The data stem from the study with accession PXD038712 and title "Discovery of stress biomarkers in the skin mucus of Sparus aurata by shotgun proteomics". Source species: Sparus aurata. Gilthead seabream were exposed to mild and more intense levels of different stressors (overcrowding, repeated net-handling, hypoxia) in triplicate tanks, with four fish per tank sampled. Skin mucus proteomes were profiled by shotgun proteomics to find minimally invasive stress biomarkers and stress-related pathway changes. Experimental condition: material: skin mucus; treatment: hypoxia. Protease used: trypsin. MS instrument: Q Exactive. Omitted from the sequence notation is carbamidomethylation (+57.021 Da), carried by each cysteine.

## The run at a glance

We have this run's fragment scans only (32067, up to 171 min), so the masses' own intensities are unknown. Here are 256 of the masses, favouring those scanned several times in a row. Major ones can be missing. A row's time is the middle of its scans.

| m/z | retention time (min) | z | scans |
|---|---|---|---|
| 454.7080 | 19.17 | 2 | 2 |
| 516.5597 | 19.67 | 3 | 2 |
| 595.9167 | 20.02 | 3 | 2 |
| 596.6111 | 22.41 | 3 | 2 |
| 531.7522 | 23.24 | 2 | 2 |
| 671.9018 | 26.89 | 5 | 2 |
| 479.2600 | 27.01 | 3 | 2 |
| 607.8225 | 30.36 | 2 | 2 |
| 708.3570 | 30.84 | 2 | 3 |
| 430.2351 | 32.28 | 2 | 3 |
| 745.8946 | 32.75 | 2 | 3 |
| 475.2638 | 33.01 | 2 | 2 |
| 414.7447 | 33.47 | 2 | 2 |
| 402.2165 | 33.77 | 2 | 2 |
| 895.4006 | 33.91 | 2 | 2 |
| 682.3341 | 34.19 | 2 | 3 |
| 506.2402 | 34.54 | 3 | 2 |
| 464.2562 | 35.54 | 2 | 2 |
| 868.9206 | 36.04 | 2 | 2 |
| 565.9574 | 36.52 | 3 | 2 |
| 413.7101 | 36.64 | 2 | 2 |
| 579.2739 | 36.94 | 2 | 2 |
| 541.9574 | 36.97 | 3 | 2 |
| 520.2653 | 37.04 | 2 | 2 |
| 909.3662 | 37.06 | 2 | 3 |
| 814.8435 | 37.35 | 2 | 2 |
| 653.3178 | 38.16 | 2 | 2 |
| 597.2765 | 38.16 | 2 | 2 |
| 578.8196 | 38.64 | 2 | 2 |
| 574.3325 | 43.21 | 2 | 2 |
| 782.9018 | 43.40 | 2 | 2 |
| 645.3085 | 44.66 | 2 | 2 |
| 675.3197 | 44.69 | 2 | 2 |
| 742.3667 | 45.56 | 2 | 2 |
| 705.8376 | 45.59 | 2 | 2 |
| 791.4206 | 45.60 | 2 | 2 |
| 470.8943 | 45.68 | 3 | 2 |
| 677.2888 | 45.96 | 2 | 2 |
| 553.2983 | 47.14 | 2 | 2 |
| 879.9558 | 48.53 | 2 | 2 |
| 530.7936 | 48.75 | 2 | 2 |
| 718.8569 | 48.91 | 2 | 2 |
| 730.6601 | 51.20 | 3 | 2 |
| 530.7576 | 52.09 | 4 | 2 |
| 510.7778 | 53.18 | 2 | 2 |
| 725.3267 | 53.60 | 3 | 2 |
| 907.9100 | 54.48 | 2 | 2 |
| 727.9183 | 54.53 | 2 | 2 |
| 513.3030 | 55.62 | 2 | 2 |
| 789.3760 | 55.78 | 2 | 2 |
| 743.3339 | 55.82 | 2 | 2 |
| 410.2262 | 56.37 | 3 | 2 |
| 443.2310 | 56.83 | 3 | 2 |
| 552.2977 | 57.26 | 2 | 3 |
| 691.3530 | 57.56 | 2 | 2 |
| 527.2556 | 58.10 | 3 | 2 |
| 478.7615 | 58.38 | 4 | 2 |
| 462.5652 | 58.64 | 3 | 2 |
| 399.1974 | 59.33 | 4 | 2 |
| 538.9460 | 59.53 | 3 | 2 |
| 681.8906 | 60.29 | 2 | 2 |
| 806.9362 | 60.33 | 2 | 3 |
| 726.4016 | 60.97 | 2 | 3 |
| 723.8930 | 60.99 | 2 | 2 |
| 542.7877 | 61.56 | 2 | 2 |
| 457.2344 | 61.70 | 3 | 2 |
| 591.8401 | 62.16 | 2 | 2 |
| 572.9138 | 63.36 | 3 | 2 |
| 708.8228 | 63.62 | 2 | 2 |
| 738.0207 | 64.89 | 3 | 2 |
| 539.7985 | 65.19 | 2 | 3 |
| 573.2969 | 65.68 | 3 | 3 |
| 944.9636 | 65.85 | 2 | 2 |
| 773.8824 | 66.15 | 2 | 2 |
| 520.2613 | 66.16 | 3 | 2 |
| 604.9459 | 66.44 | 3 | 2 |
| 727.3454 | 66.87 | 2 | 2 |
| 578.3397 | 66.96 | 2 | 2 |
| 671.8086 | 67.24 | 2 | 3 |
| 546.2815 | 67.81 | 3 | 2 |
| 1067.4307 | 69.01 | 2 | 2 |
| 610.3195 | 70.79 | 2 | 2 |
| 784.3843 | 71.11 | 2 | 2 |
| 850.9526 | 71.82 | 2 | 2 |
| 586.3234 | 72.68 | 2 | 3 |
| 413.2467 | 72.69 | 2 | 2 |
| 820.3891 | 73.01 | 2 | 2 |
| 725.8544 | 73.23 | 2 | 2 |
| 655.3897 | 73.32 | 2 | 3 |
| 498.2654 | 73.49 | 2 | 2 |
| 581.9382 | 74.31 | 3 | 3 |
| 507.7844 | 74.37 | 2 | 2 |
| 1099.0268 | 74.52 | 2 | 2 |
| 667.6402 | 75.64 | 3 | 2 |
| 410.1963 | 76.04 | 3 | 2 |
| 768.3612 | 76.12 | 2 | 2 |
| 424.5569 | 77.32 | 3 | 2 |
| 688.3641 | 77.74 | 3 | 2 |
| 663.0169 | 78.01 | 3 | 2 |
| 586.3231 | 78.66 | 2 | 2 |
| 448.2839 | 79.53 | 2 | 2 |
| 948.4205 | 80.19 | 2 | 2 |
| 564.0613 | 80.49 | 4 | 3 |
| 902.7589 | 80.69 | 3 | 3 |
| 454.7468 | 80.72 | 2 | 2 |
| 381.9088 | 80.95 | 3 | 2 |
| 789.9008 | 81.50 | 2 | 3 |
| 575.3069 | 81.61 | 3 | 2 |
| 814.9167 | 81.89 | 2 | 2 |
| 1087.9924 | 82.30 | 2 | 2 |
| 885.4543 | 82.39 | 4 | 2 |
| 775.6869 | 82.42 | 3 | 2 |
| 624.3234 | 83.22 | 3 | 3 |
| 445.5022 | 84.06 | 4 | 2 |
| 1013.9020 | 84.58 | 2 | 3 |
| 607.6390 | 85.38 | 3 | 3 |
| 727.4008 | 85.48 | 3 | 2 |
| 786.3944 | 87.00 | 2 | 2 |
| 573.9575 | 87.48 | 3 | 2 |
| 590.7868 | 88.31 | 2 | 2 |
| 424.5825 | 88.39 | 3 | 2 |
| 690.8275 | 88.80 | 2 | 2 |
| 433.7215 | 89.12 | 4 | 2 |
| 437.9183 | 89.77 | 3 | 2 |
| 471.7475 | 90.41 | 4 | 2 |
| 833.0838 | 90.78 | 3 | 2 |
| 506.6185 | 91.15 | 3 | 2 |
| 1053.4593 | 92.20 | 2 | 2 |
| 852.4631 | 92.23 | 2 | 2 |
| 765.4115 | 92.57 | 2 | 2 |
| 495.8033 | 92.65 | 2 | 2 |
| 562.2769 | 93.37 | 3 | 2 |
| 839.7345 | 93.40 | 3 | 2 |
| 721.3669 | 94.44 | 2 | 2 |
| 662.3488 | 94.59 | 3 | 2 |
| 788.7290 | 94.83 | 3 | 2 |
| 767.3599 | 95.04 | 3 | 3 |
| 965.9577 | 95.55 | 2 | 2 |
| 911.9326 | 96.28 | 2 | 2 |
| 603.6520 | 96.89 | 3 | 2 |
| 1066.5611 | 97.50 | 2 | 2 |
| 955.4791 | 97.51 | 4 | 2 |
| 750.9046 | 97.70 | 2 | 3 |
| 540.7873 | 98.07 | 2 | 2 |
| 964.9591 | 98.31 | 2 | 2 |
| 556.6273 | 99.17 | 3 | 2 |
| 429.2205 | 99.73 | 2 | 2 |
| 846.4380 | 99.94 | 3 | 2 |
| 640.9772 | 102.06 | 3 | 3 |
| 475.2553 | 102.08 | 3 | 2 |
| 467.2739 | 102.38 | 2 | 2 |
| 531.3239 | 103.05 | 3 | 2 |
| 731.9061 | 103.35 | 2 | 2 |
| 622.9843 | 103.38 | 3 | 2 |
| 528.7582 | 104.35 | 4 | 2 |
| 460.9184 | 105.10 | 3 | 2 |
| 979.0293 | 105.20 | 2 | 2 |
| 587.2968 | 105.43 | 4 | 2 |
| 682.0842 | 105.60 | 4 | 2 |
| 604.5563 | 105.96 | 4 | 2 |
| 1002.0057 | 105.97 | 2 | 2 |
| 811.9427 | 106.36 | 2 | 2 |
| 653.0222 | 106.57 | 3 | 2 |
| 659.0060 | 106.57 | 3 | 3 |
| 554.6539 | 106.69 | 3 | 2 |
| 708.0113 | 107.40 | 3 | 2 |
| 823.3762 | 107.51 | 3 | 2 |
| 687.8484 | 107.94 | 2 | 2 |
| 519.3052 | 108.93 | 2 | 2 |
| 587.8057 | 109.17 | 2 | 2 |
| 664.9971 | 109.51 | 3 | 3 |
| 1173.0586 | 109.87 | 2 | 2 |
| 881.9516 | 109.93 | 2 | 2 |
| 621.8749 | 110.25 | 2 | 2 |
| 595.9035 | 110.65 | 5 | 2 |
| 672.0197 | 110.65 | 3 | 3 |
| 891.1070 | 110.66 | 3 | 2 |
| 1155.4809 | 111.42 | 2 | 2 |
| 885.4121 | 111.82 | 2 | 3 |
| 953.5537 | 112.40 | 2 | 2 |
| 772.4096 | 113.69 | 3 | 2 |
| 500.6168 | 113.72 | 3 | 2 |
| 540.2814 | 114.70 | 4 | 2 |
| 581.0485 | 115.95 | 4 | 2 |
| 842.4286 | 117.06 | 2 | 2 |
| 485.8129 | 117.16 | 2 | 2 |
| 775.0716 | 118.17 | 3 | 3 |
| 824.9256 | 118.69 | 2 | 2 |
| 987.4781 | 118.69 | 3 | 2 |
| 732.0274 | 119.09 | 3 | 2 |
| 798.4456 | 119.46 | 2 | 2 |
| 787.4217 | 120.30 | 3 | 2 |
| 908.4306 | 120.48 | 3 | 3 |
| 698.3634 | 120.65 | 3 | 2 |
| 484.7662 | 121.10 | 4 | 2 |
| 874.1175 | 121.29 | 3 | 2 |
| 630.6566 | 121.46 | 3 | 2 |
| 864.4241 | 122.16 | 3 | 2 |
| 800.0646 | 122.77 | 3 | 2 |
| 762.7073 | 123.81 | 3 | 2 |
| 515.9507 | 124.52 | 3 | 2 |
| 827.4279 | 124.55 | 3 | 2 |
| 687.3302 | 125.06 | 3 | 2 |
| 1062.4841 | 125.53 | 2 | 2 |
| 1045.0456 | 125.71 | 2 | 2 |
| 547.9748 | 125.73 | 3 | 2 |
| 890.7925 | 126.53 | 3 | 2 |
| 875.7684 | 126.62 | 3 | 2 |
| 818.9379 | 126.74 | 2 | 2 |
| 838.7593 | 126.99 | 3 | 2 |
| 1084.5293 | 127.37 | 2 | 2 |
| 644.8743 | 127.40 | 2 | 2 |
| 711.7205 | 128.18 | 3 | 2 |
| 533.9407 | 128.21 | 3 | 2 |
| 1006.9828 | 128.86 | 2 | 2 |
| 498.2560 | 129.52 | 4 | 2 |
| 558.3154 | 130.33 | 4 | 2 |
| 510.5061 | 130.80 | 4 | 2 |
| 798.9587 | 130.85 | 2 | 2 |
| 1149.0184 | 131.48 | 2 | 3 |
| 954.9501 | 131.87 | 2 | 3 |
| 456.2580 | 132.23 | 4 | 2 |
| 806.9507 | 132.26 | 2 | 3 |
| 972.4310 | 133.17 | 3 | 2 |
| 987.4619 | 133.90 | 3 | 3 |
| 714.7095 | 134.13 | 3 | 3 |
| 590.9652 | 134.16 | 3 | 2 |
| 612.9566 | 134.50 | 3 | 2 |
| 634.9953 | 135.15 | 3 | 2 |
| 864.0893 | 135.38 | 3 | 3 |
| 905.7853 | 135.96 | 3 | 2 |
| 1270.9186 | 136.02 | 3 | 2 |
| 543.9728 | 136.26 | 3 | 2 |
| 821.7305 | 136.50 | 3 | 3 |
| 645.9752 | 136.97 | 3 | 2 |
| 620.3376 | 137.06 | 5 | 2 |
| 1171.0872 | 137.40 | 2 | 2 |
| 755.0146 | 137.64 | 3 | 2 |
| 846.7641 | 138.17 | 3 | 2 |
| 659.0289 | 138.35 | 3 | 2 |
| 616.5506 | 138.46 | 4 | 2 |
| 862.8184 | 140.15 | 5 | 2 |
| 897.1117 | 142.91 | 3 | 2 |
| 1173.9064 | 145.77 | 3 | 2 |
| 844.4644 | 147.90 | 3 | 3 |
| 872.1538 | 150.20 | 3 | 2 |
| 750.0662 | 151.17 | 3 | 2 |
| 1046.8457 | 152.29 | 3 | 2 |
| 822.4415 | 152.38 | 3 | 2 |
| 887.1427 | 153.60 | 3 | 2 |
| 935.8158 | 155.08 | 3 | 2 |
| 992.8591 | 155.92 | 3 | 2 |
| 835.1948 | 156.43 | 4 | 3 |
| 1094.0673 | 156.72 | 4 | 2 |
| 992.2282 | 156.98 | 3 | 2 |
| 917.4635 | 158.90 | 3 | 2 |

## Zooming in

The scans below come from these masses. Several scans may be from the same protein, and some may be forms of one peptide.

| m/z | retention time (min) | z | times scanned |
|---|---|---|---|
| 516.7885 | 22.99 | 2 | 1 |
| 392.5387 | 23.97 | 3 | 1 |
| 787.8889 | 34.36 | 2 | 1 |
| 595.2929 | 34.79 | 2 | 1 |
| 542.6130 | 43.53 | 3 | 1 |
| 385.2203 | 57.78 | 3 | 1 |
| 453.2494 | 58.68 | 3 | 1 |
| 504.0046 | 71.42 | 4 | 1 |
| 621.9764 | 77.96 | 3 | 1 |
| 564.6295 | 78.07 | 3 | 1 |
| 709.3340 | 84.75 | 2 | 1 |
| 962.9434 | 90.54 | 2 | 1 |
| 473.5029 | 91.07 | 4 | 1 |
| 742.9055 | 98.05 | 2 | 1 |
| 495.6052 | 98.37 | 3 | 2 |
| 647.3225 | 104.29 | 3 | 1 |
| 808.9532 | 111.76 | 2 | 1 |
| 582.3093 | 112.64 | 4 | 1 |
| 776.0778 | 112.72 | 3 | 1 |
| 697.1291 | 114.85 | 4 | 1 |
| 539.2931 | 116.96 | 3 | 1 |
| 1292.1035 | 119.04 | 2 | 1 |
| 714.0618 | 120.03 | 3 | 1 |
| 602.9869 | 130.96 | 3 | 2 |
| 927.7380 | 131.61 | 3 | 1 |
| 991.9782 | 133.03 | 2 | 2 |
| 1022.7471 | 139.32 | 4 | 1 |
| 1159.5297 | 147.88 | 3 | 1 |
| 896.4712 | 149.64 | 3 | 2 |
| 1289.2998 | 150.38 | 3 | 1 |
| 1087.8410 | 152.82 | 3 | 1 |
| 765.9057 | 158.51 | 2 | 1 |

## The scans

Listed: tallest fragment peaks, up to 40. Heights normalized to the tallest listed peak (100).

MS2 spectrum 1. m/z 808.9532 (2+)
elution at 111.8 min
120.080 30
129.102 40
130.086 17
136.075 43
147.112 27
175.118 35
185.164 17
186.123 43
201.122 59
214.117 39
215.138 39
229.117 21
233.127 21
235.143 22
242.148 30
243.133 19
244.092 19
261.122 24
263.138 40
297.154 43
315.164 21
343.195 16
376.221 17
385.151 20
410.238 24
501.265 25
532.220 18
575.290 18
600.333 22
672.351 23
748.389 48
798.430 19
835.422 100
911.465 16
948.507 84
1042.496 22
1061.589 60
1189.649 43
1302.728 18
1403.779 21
Top hit: NVTLQLLSGTAGSSLR (confidence 0.99)
Source protein: peptidylprolyl isomerase (FKBP15, A0A671YV90)
Fragment assignments:
175.118  y1+
748.389  y8+
835.422  y9+
948.507  y10+
1061.589  y11+
1189.649  y12+
1302.728  y13+
1403.779  y14+
214.117  b2+
315.164  b3+
297.154  b3-H2O+
410.238  b4-H2O+
186.123  a2+
201.122  int(VT)
215.138  int(TL)
242.148  int(LQ)
343.195  int(TLQ)

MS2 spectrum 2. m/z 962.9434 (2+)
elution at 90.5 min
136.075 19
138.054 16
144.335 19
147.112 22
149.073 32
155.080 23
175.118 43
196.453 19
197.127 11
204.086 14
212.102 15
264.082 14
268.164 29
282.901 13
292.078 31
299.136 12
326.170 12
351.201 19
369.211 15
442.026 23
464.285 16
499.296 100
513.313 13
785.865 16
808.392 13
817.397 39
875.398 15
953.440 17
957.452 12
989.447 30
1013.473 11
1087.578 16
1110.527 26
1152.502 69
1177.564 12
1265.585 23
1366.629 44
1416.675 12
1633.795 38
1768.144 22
Top hit: MCPGLTIYNCTDPVQR (confidence 0.99)
Source protein: E3 ubiquitin-protein ligase Hakai (CBLL1, A0A671Y4G2)
Fragment assignments:
175.118  y1+
499.296  y4+
875.398  y7+
989.447  y8+
1152.502  y9+
1265.585  y10+
1366.629  y11+
1633.795  y14+
817.397  y14++
292.078  b2+
808.392  y14-H2O++
264.082  a2+
155.080  int(PG)
197.127  int(PV)
268.164  int(PGL)
369.211  int(PGLT)
136.075  immonium Y

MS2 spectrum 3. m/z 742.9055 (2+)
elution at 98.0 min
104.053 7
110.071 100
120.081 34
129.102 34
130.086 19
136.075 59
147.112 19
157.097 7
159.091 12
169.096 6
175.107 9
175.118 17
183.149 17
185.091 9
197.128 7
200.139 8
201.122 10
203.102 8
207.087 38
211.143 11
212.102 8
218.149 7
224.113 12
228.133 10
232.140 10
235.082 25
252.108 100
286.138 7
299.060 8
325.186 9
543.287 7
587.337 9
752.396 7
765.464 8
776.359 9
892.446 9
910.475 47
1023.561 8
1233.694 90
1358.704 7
Top hit: HNPLLPVVYNYR (confidence 0.90)
Source protein: Si:ch211-210b2.2 (LOC115569421, A0A671TK12)
Fragment assignments:
175.118  y1+
910.475  y7+
1023.561  y8+
1233.694  y10+
252.108  b2+
235.082  b2-NH3+
224.113  a2+
183.149  int(PL-CO)
197.128  int(PV)
211.143  int(PL)
212.102  int(NP)
325.186  int(NPL)
110.071  immonium H
136.075  immonium Y

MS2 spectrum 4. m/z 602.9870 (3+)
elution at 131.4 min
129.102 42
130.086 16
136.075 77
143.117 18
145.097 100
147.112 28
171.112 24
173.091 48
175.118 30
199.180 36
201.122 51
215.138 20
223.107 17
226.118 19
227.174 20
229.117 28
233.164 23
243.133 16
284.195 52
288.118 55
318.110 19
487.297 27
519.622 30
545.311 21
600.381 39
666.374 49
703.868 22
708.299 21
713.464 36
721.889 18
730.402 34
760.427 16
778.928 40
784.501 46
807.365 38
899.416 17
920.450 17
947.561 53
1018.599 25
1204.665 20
Top hit: TADIMADAAYAILSRPK (confidence 0.99)
Source protein: Hydroxysteroid dehydrogenase-like protein 2 (HSDL2, A0A671W370)
Fragment assignments:
147.112  y1+
487.297  y4+
600.381  y5+
713.464  y6+
784.501  y7+
947.561  y8+
1018.599  y9+
1204.665  y11+
703.868  y13++
173.091  b2+
288.118  b3+
129.102  y1-H2O+
130.086  y1-NH3+
145.097  a2+
199.180  int(IL-CO)
201.122  int(LS)
227.174  int(IL)
229.117  int(DI)
318.110  int(MAD)
136.075  immonium Y

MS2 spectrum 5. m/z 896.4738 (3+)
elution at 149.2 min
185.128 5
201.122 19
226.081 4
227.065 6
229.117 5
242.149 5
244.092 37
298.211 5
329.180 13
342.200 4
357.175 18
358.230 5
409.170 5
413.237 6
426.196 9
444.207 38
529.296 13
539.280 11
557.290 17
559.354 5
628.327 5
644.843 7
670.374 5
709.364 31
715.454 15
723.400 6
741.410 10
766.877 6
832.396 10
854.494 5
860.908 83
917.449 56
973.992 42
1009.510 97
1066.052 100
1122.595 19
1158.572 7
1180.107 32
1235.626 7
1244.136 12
Top hit: SLQDIIAILGMDELSEEDRLTVAR (confidence 0.90)
Source protein: ATP synthase subunit beta (ATP5F1B, A0A671YXY2)
Fragment assignments:
559.354  y5+
715.454  y6+
358.230  y6++
644.843  y11++
709.364  y12++
766.877  y13++
832.396  y14++
860.908  y15++
917.449  y16++
973.992  y17++
1009.510  y18++
1066.052  y19++
1122.595  y20++
1180.107  y21++
1244.136  y22++
201.122  b2+
329.180  b3+
444.207  b4+
557.290  b5+
670.374  b6+
741.410  b7+
854.494  b8+
1158.572  y10-NH3+
1235.626  y22-NH3++
426.196  b4-H2O+
539.280  b5-H2O+
723.400  b7-H2O+
529.296  a5+
185.128  int(IA)
229.117  int(DI)
242.149  int(LQ)
244.092  int(QD)
298.211  int(IIA)
342.200  int(DII)
357.175  int(LQD)
413.237  int(DIIA)

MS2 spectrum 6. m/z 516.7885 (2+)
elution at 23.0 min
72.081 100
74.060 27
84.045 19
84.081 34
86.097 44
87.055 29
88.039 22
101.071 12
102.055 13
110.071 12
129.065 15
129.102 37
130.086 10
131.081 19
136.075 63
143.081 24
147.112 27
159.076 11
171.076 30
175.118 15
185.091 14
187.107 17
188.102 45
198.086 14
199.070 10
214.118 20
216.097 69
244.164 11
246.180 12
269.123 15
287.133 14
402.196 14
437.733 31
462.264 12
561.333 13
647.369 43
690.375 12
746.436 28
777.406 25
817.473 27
Top hit: NTAVSTNVVK (confidence 0.99)
Source protein: peptidylprolyl isomerase (FKBP15, A0A671YV90)
Fragment assignments:
147.112  y1+
246.180  y2+
647.369  y6+
746.436  y7+
817.473  y8+
216.097  b2+
287.133  b3+
129.102  y1-H2O+
130.086  y1-NH3+
198.086  b2-H2O+
199.070  b2-NH3+
269.123  b3-H2O+
87.055  a1+
188.102  a2+
187.107  int(VS)
214.118  int(NV)
402.196  int(VSTN)
72.081  immonium V
74.060  immonium T
84.081  immonium K-NH3

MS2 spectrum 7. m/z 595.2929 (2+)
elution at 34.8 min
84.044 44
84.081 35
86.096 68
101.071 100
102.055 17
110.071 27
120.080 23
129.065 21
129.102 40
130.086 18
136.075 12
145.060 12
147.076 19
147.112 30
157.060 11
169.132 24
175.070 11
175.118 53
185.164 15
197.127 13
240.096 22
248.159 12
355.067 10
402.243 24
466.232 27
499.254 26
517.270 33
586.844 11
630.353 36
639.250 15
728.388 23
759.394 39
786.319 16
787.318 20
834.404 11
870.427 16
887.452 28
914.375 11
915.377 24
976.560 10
Top hit: SSQQELDNLR (confidence 0.99)
Source protein: peptidylprolyl isomerase (FKBP15, A0A671YV90)
Fragment assignments:
175.118  y1+
402.243  y3+
517.270  y4+
630.353  y5+
759.394  y6+
887.452  y7+
175.070  b2+
499.254  y4-H2O+
870.427  y7-NH3+
157.060  b2-H2O+
147.076  a2+
84.044  immonium E-H2O
86.096  immonium L/I
101.071  immonium Q
102.055  immonium E

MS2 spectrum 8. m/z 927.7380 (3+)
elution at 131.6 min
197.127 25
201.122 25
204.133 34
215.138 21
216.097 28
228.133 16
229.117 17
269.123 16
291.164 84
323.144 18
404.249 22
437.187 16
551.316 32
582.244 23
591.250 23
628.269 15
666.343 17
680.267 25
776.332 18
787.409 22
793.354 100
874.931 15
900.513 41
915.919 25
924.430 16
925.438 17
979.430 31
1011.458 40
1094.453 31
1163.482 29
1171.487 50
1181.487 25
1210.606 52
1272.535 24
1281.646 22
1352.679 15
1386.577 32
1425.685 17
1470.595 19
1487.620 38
Top hit: NAHNQDLWDSLTNTCSEEDFISGK (confidence 0.99)
Source protein: Aminopeptidase (erap2, A0A671VS60)
Fragment assignments:
204.133  y2+
291.164  y3+
404.249  y4+
551.316  y5+
666.343  y6+
924.430  y8+
1011.458  y9+
1171.487  y10+
1272.535  y11+
1386.577  y12+
1487.620  y13+
323.144  b3+
437.187  b4+
680.267  b6+
793.354  b7+
979.430  b8+
1094.453  b9+
1181.487  b10+
591.250  b10++
1470.595  y13-NH3+
776.332  b7-NH3+
1163.482  b10-H2O+
582.244  b10-H2O++
197.127  int(LT-H2O)
201.122  int(SL)
215.138  int(LT)
216.097  int(TN)
229.117  int(DL)
925.438  y8+ isotope

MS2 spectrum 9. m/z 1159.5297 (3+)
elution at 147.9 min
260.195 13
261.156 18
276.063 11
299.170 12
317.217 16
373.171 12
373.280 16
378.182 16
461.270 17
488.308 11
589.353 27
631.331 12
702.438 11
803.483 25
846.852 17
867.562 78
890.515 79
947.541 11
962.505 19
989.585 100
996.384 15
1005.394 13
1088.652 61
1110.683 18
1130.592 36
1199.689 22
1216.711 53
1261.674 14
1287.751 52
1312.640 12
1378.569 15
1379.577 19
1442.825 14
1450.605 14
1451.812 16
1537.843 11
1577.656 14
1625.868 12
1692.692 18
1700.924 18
Top hit: LGSDCATYLHMEAQDCSSYAQVVSTITDLIK (confidence 0.90)
Source protein: Si:ch211-210b2.2 (LOC115569421, A0A671TK12)
Fragment assignments:
260.195  y2+
373.280  y3+
488.308  y4+
589.353  y5+
702.438  y6+
803.483  y7+
890.515  y8+
989.585  y9+
1088.652  y10+
1216.711  y11+
1287.751  y12+
1537.843  y14+
373.171  b4+
1378.569  b12+
1577.656  b14+
1692.692  b15+
846.852  b15++
1199.689  y11-NH3+
1379.577  b25-NH3++
276.063  int(DC)
299.170  int(AQV)
Probably mixed in: VMFLQGGGSGQFSGVPLNLIGLK (2+, m/z 1160.13): y3+ 317.217, b3+ 378.182, y8+ 867.562, y11+ 1110.683, y14+ 1442.825, y18+ 1700.924

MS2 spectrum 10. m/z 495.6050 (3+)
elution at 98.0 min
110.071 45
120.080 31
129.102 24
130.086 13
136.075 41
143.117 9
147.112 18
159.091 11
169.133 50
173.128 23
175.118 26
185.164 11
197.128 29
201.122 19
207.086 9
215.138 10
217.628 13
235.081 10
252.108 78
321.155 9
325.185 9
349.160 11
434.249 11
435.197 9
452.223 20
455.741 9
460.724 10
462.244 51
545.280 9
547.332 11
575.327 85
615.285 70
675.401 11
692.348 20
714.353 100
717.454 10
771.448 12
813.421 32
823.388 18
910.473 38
Same neutral mass as scan 3, in a different charge state and at about the same time. Shared peaks include that scan's b2+, y1+ and y7+.
Top hit: HNPLLPVVYNYR (confidence 0.99)
Source protein: Si:ch211-210b2.2 (LOC115569421, A0A671TK12)
Fragment assignments:
175.118  y1+
452.223  y3+
615.285  y4+
714.353  y5+
813.421  y6+
910.473  y7+
455.741  y7++
252.108  b2+
349.160  b3+
462.244  b4+
575.327  b5+
771.448  b7+
321.155  y2-NH3+
435.197  y3-NH3+
235.081  b2-NH3+
434.249  a4+
547.332  a5+
169.133  int(PV-CO)
197.128  int(PV)
325.185  int(NPL)
110.071  immonium H
136.075  immonium Y

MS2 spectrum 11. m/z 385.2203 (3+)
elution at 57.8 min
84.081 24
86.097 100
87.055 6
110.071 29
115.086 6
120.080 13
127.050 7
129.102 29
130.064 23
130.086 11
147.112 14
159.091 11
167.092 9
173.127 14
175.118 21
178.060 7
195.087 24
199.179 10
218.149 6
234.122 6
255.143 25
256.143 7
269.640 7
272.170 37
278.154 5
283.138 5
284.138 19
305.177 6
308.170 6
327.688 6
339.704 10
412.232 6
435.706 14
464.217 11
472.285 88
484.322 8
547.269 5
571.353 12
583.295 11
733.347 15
Top hit: GNKPWVSLPR (confidence 0.90)
Source protein: 40S ribosomal protein S4 (RPS4Y2, A0A671VF40)
Fragment assignments:
175.118  y1+
272.170  y2+
472.285  y4+
571.353  y5+
583.295  b5+
255.143  y2-NH3+
283.138  b3-NH3+
256.143  int(PW-CO)
284.138  int(PW)
412.232  int(KPW)
84.081  immonium K-NH3
86.097  immonium L/I
87.055  immonium N
159.091  immonium W

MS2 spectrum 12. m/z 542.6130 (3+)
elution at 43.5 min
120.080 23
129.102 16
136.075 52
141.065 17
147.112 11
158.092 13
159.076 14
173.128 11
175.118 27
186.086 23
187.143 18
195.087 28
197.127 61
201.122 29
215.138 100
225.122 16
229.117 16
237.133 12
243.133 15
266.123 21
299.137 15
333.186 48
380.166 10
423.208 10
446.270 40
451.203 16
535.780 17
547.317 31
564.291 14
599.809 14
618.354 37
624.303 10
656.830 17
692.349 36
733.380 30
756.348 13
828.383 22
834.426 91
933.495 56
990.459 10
Top hit: LEQQYWLYQLNK (confidence 0.45)
Source protein: Spectrin beta chain, non-erythrocytic 4-like (sptbn4a, A0A671WPA4), if the peptide is right
Fragment assignments:
147.112  y1+
333.186  y5++
564.291  y8++
692.349  y10++
243.133  b2+
129.102  y1-H2O+
225.122  b2-H2O+
215.138  a2+
136.075  immonium Y

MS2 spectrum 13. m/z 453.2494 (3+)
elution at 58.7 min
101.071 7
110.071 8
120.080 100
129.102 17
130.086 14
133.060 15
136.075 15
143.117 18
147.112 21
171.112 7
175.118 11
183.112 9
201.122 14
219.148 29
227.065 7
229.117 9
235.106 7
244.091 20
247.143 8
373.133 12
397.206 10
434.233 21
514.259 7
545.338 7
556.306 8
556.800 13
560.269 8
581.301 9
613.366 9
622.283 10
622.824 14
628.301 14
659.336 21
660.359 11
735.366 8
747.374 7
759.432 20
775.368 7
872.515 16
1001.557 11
Top hit: IDQELVDRIEK (confidence 0.99)
Source protein: Tryptophan--tRNA ligase, cytoplasmic (WARS1, A0A671TUI4)
Fragment assignments:
147.112  y1+
545.338  y4+
660.359  y5+
759.432  y6+
872.515  y7+
1001.557  y8+
622.824  y10++
229.117  b2+
129.102  y1-H2O+
130.086  y1-NH3+
556.306  y9-H2O++
556.800  y9-NH3++
201.122  a2+
373.133  int(DQE)
514.259  int(DRIE)
101.071  immonium Q

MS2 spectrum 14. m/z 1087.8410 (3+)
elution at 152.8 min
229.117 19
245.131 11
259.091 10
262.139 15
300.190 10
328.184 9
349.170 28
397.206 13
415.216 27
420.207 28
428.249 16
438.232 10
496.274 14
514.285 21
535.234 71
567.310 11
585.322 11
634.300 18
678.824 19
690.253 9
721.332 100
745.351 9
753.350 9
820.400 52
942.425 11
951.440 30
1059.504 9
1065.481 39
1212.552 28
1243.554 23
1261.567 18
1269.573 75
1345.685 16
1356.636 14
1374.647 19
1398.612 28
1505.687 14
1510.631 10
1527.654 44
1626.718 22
Top hit: SVLDVACGTGVDSIM[Oxidation]LVEEGFNMVSVDASDK via the M+1 peak (confidence 0.99)
Source protein: Glycine N-methyltransferase (GNMT, A0A671WPK4)
Fragment assignments:
262.139  y2+
349.170  y3+
420.207  y4+
535.234  y5+
634.300  y6+
721.332  y7+
820.400  y8+
951.440  y9+
1065.481  y10+
1212.552  y11+
1269.573  y12+
1398.612  y13+
1527.654  y14+
1626.718  y15+
300.190  b3+
415.216  b4+
514.285  b5+
585.322  b6+
745.351  b7+
1059.504  b11+
1261.567  b13+
1374.647  b14+
1510.631  y14-NH3+
397.206  b4-H2O+
496.274  b5-H2O+
567.310  b6-H2O+
942.425  b10-H2O+
1243.554  b13-H2O+
1356.636  b14-H2O+
229.117  int(LD)
259.091  int(EE)
328.184  int(VLD)

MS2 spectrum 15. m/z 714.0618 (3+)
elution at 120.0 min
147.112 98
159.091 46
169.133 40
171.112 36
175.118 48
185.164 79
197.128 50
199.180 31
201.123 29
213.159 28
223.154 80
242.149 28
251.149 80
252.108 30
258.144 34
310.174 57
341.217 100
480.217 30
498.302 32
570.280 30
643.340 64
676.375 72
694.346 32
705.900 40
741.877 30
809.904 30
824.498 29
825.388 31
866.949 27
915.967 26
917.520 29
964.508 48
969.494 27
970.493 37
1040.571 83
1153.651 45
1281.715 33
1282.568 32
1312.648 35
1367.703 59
Top hit: VLPVLHNPSHEQIGIFSPR (confidence 0.90)
Source protein: Aminopeptidase (erap2, A0A671VS60)
Fragment assignments:
175.118  y1+
676.375  y6+
917.520  y8+
1367.703  y12+
809.904  y14++
964.508  y17++
643.340  y17+++
213.159  b2+
185.164  a2+

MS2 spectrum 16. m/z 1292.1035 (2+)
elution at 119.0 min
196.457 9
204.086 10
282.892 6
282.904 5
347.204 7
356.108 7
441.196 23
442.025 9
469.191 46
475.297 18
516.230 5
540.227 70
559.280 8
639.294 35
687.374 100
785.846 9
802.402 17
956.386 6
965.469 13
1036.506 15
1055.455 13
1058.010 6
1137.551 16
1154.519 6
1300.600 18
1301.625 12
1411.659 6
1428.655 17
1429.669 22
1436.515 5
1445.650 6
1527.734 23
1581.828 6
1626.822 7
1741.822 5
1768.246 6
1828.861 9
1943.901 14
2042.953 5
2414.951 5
Top hit: no confident match

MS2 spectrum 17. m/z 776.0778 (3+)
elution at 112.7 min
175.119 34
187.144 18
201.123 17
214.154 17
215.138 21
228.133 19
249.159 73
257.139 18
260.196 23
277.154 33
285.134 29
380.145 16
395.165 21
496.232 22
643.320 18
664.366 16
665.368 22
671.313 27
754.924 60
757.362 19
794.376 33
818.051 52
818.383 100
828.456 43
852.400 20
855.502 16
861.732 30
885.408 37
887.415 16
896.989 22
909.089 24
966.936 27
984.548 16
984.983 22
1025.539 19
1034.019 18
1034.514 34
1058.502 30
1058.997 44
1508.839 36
Top hit: YLEQHFPSLNIENRPEVLK (confidence 0.90)
Source protein: Heterochromatin protein 1-binding protein 3 (HP1BP3, A0A671YHR3)
Fragment assignments:
260.196  y2+
855.502  y7+
984.548  y8+
1508.839  y13+
754.924  y13++
828.456  y14++
896.989  y15++
1025.539  y17++
277.154  b2+
671.313  b5+
818.383  b6+
1034.019  b17++
249.159  a2+
643.320  a5+
201.123  int(SL)
228.133  int(LN)
257.139  int(HF-CO)
285.134  int(HF)
395.165  int(EQH)
1034.514  b17++ isotope

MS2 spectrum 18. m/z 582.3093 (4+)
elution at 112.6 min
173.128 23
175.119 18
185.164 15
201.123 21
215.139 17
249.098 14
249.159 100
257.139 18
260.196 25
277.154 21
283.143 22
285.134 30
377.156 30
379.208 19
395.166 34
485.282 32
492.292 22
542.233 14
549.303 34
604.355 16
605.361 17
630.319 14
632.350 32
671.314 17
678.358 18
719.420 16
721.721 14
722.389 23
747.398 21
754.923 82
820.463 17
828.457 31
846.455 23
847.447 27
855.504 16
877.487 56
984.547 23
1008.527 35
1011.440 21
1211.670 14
The same neutral mass as scan 17, at another charge and at about the same time. The peaks in common include scan 17's b2+, b5+, y2+, y7+, y8+, y13++ and y14++.
Top hit: YLEQHFPSLNIENRPEVLK (confidence 0.90)
Source protein: Heterochromatin protein 1-binding protein 3 (HP1BP3, A0A671YHR3)
Fragment assignments:
260.196  y2+
855.504  y7+
984.547  y8+
1211.670  y10+
754.923  y13++
828.457  y14++
721.721  y18+++
277.154  b2+
671.314  b5+
249.159  a2+
377.156  int(EQH-H2O)
395.166  int(EQH)
542.233  int(EQHF)

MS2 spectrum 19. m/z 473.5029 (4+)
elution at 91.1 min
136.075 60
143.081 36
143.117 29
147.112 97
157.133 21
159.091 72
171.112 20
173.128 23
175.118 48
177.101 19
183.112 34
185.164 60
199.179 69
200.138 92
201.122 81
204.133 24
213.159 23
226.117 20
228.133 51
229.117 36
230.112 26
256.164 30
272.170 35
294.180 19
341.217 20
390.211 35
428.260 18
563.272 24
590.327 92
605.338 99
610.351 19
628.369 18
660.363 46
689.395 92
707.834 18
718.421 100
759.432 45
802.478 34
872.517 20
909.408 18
Relative to scan 13, this peptide measures about 533.26 Da heavier. The peaks in common include that scan's y1+, y5+, y6+ and y7+.
Top hit: FGSNKIDQELVDRIEK (confidence 0.90)
Source protein: Tryptophan--tRNA ligase, cytoplasmic (WARS1, A0A671TUI4)
Fragment assignments:
147.112  y1+
660.363  y5+
759.432  y6+
872.517  y7+
177.101  a2+
Probably mixed in: AAIVSLWGK (2+, m/z 472.78): b2+ 143.081, y2+ 204.133, b3+ 256.164, y3+ 390.211, y5+ 590.327, y6+ 689.395, y7+ 802.478

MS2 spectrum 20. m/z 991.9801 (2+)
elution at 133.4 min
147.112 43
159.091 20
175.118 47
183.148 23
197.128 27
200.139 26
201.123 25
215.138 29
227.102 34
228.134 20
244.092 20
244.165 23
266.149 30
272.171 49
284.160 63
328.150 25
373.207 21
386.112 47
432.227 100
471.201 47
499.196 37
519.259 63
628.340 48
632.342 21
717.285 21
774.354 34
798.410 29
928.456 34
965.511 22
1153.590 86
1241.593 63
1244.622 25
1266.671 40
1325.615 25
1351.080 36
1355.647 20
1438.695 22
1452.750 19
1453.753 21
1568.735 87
Top hit: TGGGEEWISTGLYLSPGMK (confidence 0.90)
Source protein: Si:ch211-210b2.2 (LOC115569421, A0A671TK12)
Fragment assignments:
147.112  y1+
432.227  y4+
519.259  y5+
632.342  y6+
965.511  y9+
1153.590  y11+
1266.671  y12+
1452.750  y13+
717.285  b7+
244.092  int(GGE)
159.091  immonium W
1453.753  y13+ isotope

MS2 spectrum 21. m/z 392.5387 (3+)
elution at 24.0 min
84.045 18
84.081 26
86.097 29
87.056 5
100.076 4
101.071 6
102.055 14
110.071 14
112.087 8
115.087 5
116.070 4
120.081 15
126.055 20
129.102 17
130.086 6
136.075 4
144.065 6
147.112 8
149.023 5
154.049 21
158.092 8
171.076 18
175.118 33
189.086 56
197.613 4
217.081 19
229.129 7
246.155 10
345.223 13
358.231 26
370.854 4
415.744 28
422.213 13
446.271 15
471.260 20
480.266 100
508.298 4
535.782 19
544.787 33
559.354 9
Top hit: SEEDRLTVAR (confidence 0.99)
Source protein: ATP synthase subunit beta (ATP5F1B, A0A671YXY2)
Fragment assignments:
175.118  y1+
246.155  y2+
345.223  y3+
446.271  y4+
559.354  y5+
358.231  y6++
415.744  y7++
480.266  y8++
544.787  y9++
217.081  b2+
158.092  y1-NH3+
229.129  y2-NH3+
471.260  y8-H2O++
535.782  y9-H2O++
189.086  a2+
84.045  immonium E-H2O
86.097  immonium L/I
102.055  immonium E
112.087  immonium R-NH3

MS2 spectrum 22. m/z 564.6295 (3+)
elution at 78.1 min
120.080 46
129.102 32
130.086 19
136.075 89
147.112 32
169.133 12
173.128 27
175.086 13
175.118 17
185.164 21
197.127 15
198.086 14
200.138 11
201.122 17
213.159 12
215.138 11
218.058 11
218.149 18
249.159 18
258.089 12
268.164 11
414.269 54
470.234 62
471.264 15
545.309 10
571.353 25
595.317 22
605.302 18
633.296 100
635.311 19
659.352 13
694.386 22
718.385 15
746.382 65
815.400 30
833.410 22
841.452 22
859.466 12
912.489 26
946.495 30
Top hit: RSPEYISLSNMPVAK (confidence 0.99)
Source protein: Aminopeptidase (erap2, A0A671VS60)
Fragment assignments:
147.112  y1+
218.149  y2+
414.269  y4+
545.309  y5+
659.352  y6+
859.466  y8+
470.234  b4+
633.296  b5+
746.382  b6+
833.410  b7+
946.495  b8+
129.102  y1-H2O+
130.086  y1-NH3+
200.138  y2-H2O+
201.122  y2-NH3+
841.452  y8-H2O+
815.400  b7-H2O+
605.302  a5+
718.385  a6+
169.133  int(PV-CO)
197.127  int(PV)
268.164  int(PVA)
136.075  immonium Y

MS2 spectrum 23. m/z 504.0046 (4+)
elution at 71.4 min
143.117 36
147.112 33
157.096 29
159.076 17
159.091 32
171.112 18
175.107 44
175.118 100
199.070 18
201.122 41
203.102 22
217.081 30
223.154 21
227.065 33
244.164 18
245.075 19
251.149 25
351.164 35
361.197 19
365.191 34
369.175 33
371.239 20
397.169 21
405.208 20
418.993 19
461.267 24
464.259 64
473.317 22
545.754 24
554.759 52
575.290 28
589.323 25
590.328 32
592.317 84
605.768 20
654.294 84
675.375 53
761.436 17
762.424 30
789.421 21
Top hit: HLNLEYHSNMVSDAVKR (confidence 0.90)
Source protein: Isocitrate dehydrogenase [NAD] subunit, mitochondrial (IDH3B, A0A671UD41)
Fragment assignments:
175.118  y1+
473.317  y4+
675.375  y6+
251.149  b2+
365.191  b3+
554.759  b9++
545.754  b9-H2O++
223.154  a2+

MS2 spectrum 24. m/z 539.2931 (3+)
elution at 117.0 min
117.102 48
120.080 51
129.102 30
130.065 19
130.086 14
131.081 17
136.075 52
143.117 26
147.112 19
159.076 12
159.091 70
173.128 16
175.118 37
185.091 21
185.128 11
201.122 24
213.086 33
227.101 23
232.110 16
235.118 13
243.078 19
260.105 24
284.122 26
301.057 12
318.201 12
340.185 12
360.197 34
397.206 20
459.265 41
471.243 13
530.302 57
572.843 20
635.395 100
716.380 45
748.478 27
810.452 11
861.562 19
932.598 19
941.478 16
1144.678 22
Top hit: VCPDPDALLPHLIR (confidence 0.99)
Source protein: Si:ch211-210b2.2 (LOC115569421, A0A671TK12)
Fragment assignments:
175.118  y1+
635.395  y5+
318.201  y5++
748.478  y6+
861.562  y7+
932.598  y8+
1144.678  y10+
572.843  y10++
260.105  b2+
232.110  a2+
284.122  int(PDA)
397.206  int(PDAL)

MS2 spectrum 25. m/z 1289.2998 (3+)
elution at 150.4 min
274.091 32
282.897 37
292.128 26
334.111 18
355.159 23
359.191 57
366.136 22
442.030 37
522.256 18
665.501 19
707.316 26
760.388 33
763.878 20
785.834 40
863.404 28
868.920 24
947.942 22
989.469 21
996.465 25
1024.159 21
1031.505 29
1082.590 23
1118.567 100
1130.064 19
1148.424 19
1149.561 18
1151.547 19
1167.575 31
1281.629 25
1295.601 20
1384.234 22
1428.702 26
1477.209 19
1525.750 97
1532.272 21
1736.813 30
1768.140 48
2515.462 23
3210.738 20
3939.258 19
Top hit: VLGWMDQITGHGFTGTYQLSFPFYPSPTTLYPDK via the M+1 peak (confidence 0.60)
Source protein: Heterochromatin protein 1-binding protein 3 (HP1BP3, A0A671YHR3), if the peptide is right
Fragment assignments:
359.191  y3+
522.256  y4+
1118.567  y10+
1281.629  y11+
1428.702  y12+
1525.750  y13+

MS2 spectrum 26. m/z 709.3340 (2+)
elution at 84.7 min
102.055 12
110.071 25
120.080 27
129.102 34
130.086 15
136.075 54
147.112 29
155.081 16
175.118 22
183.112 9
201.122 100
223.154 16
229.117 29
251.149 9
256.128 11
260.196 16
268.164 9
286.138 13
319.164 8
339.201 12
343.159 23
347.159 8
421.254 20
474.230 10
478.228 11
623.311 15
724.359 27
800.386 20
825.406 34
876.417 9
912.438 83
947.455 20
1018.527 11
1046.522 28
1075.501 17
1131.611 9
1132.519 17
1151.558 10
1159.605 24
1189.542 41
Top hit: DLGGYSTTSDFVR (confidence 0.99)
Source protein: Isocitrate dehydrogenase [NAD] subunit, mitochondrial (IDH3B, A0A671UD41)
Fragment assignments:
175.118  y1+
421.254  y3+
623.311  y5+
724.359  y6+
825.406  y7+
912.438  y8+
1075.501  y9+
1132.519  y10+
1189.542  y11+
229.117  b2+
286.138  b3+
343.159  b4+
201.122  a2+
120.080  immonium F
136.075  immonium Y
Probably mixed in: RATVENEFVLLK (2+, m/z 709.90): y1+ 147.112, y2+ 260.196, b7+ 800.386, b8+ 947.455, b9+ 1046.522, b10+ 1159.605

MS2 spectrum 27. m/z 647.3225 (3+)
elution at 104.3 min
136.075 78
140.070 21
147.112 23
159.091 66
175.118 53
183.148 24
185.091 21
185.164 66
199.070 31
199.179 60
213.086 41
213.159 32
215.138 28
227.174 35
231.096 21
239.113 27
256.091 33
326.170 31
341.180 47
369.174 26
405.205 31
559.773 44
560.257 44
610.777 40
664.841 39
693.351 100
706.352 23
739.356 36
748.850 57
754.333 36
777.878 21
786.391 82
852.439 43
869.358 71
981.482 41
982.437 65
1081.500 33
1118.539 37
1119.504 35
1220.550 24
Top hit: TN[Ammonia-loss]GIWGPIHELGHNQQR (confidence 0.70)
Source protein: Si:ch211-210b2.2 (LOC115569421, A0A671TK12), if the peptide is right
Fragment assignments:
175.118  y1+
739.356  y6+
852.439  y7+
981.482  y8+
1118.539  y9+
559.773  y9++
664.841  y11++
693.351  y12++
786.391  y13++
199.070  b2+
256.091  b3+
369.174  b4+
777.878  y13-NH3++
341.180  a4+
159.091  immonium W

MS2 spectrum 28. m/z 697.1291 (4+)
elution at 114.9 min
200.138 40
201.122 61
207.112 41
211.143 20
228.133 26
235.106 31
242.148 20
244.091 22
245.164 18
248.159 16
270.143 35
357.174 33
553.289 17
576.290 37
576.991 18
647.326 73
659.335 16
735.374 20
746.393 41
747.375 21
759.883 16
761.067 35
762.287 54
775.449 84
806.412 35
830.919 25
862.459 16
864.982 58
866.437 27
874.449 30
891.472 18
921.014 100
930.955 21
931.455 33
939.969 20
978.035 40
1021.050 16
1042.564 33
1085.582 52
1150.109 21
Top hit: LSSSLQSQNPGHPRPVLIQVAQLCR (confidence 0.90)
Source protein: Signal recognition particle subunit SRP72 (SRP72, A0A671UWD8)
Fragment assignments:
576.290  y4+
647.326  y5+
746.393  y6+
874.449  y7+
775.449  y13++
921.014  y16++
978.035  y17++
1085.582  y19++
862.459  y23+++
891.472  y24+++
201.122  b2+
270.143  b3-H2O+
357.174  b4-H2O+
200.138  int(QV-CO)
228.133  int(QV)
242.148  int(LQ)

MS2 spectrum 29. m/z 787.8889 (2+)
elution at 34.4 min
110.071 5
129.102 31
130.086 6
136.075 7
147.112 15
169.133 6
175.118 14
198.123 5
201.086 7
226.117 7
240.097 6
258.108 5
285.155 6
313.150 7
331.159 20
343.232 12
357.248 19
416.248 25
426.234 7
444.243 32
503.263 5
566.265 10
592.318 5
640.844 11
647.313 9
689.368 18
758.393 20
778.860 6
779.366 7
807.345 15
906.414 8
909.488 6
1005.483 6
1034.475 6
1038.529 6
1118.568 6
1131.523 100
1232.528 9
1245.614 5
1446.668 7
Top hit: KSDIPQVCGSCPVK (confidence 0.99)
Source protein: Si:ch211-210b2.2 (LOC115569421, A0A671TK12)
Fragment assignments:
147.112  y1+
343.232  y3+
503.263  y4+
647.313  y6+
807.345  y7+
906.414  y8+
1034.475  y9+
1131.523  y10+
566.265  y10++
1446.668  y13+
331.159  b3+
444.243  b4+
1232.528  b11+
129.102  y1-H2O+
130.086  y1-NH3+
198.123  b2-H2O+
313.150  b3-H2O+
426.234  b4-H2O+
416.248  a4+
779.366  precursor-NH3++
226.117  int(PQ)

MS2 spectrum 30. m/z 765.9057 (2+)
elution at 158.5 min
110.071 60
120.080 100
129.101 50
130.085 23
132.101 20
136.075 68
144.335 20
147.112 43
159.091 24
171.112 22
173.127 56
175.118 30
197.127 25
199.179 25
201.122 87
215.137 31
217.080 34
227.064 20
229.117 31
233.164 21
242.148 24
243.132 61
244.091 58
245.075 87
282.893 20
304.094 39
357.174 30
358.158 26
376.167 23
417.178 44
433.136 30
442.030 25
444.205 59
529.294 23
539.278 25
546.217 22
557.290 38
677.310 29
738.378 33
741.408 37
Relative to scan 5, this peptide measures about 1156.60 Da lighter. Recurring here: that scan's b2+, b4+, b5+ and b7+.
Top hit: SLQDIIAILGMDEL (confidence 0.99)
Source protein: ATP synthase subunit beta (ATP5F1B, A0A671YXY2)
Fragment assignments:
132.101  y1+
376.167  y3+
677.310  y6+
201.122  b2+
444.205  b4+
557.290  b5+
741.408  b7+
243.132  y2-H2O+
358.158  y3-H2O+
546.217  y5-H2O+
539.278  b5-H2O+
173.127  a2+
529.294  a5+
304.094  int(GMD)
357.174  int(LQD)
417.178  int(LGMD)
433.136  int(GMDE)

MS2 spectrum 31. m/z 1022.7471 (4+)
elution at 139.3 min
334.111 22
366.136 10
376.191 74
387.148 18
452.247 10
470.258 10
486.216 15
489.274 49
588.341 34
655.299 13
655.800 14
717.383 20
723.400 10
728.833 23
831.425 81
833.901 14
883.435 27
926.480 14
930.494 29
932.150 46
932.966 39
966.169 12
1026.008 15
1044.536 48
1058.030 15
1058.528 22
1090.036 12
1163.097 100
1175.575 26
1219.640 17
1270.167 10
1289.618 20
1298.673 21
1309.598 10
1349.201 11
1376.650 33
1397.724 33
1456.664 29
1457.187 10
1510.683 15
Top hit: no reliable match

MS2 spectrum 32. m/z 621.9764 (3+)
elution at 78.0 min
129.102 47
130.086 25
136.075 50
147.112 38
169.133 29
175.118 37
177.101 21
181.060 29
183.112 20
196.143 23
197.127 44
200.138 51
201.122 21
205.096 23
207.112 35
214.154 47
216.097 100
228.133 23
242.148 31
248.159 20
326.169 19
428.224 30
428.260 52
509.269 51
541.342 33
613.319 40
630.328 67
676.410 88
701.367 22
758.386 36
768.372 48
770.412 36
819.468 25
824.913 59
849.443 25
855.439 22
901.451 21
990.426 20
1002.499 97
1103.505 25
Top hit: SQINFDRLDNDINATK (confidence 0.90)
Source protein: Formin binding protein 1-like (FNBP1L, A0A671VM77)
Fragment assignments:
147.112  y1+
248.159  y2+
768.372  y13++
824.913  y14++
216.097  b2+
129.102  y1-H2O+
130.086  y1-NH3+

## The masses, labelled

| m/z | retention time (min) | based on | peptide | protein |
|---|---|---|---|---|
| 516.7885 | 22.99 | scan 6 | NTAVSTNVVK | FKBP15 |
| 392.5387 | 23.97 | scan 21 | SEEDRLTVAR | ATP5F1B |
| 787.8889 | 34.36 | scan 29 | KSDIPQVCGSCPVK | Si:ch211-210b2.2 (A0A671TK12) |
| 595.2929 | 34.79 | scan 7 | SSQQELDNLR | FKBP15 |
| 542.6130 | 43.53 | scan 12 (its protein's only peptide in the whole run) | LEQQYWLYQLNK (only a guess) | sptbn4a, if the peptide is right (rests on one peptide) |
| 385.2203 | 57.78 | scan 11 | GNKPWVSLPR | RPS4Y2 |
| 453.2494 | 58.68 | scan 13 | IDQELVDRIEK | WARS1 |
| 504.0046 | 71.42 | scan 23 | HLNLEYHSNMVSDAVKR | IDH3B |
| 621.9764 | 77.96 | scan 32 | SQINFDRLDNDINATK | FNBP1L |
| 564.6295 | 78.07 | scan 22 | RSPEYISLSNMPVAK | erap2 |
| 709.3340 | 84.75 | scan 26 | DLGGYSTTSDFVR | IDH3B |
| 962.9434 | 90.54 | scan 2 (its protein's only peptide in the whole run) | MCPGLTIYNCTDPVQR | CBLL1 (rests on one peptide) |
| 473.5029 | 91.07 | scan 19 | FGSNKIDQELVDRIEK | WARS1 |
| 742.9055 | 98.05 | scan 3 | HNPLLPVVYNYR | Si:ch211-210b2.2 (A0A671TK12) |
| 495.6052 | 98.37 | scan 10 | HNPLLPVVYNYR | Si:ch211-210b2.2 (A0A671TK12) |
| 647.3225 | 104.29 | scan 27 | TN[Ammonia-loss]GIWGPIHELGHNQQR (uncertain) | Si:ch211-210b2.2 (A0A671TK12), if the peptide is right |
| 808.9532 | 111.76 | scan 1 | NVTLQLLSGTAGSSLR | FKBP15 |
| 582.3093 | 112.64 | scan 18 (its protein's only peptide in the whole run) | YLEQHFPSLNIENRPEVLK | HP1BP3 (rests on one peptide) |
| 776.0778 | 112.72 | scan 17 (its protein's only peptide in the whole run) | YLEQHFPSLNIENRPEVLK | HP1BP3 (rests on one peptide) |
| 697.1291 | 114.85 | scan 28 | LSSSLQSQNPGHPRPVLIQVAQLCR | SRP72 |
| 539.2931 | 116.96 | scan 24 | VCPDPDALLPHLIR | Si:ch211-210b2.2 (A0A671TK12) |
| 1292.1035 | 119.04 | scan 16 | unknown | - |
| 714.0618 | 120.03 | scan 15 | VLPVLHNPSHEQIGIFSPR | erap2 |
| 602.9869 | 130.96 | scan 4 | TADIMADAAYAILSRPK | HSDL2 |
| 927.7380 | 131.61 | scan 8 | NAHNQDLWDSLTNTCSEEDFISGK | erap2 |
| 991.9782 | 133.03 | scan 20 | TGGGEEWISTGLYLSPGMK | Si:ch211-210b2.2 (A0A671TK12) |
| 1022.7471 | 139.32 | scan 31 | unknown | - |
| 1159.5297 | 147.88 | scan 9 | LGSDCATYLHMEAQDCSSYAQVVSTITDLIK | Si:ch211-210b2.2 (A0A671TK12) |
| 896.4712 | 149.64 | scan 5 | SLQDIIAILGMDELSEEDRLTVAR | ATP5F1B |
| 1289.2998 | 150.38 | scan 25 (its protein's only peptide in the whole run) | VLGWMDQITGHGFTGTYQLSFPFYPSPTTLYPDK via the M+1 peak (uncertain) | HP1BP3, if the peptide is right (rests on one peptide) |
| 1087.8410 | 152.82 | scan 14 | SVLDVACGTGVDSIM[Oxidation]LVEEGFNMVSVDASDK via the M+1 peak | GNMT |
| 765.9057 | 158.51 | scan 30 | SLQDIIAILGMDEL | ATP5F1B |

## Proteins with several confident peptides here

- Scans 1, 6 and 7: 3 peptides of peptidylprolyl isomerase (FKBP15, A0A671YV90). These scans cover residues 860-869, 1043-1058 and 1217-1226 of its 1329 residues.
- Scans 3, 9, 10, 20, 24 and 29: 5 peptides of Si:ch211-210b2.2 (LOC115569421, A0A671TK12). These scans cover residues 451-495, 512-537 and 544-562 of its 918 residues. Scan 27 may belong here too.
- Scans 5, 21 and 30: 3 peptides of ATP synthase subunit beta (ATP5F1B, A0A671YXY2). These scans cover residues 446-469 of its 541 residues.
- Scans 8, 15 and 22: 3 peptides of Aminopeptidase (erap2, A0A671VS60). These scans cover residues 120-138, 210-224 and 473-496 of its 945 residues.
- Scans 13 and 19: 2 peptides of Tryptophan--tRNA ligase, cytoplasmic (WARS1, A0A671TUI4). These scans cover residues 112-127 of its 475 residues.
- Scans 23 and 26: 2 peptides of Isocitrate dehydrogenase [NAD] subunit, mitochondrial (IDH3B, A0A671UD41). These scans cover residues 339-355 and 366-378 of its 390 residues.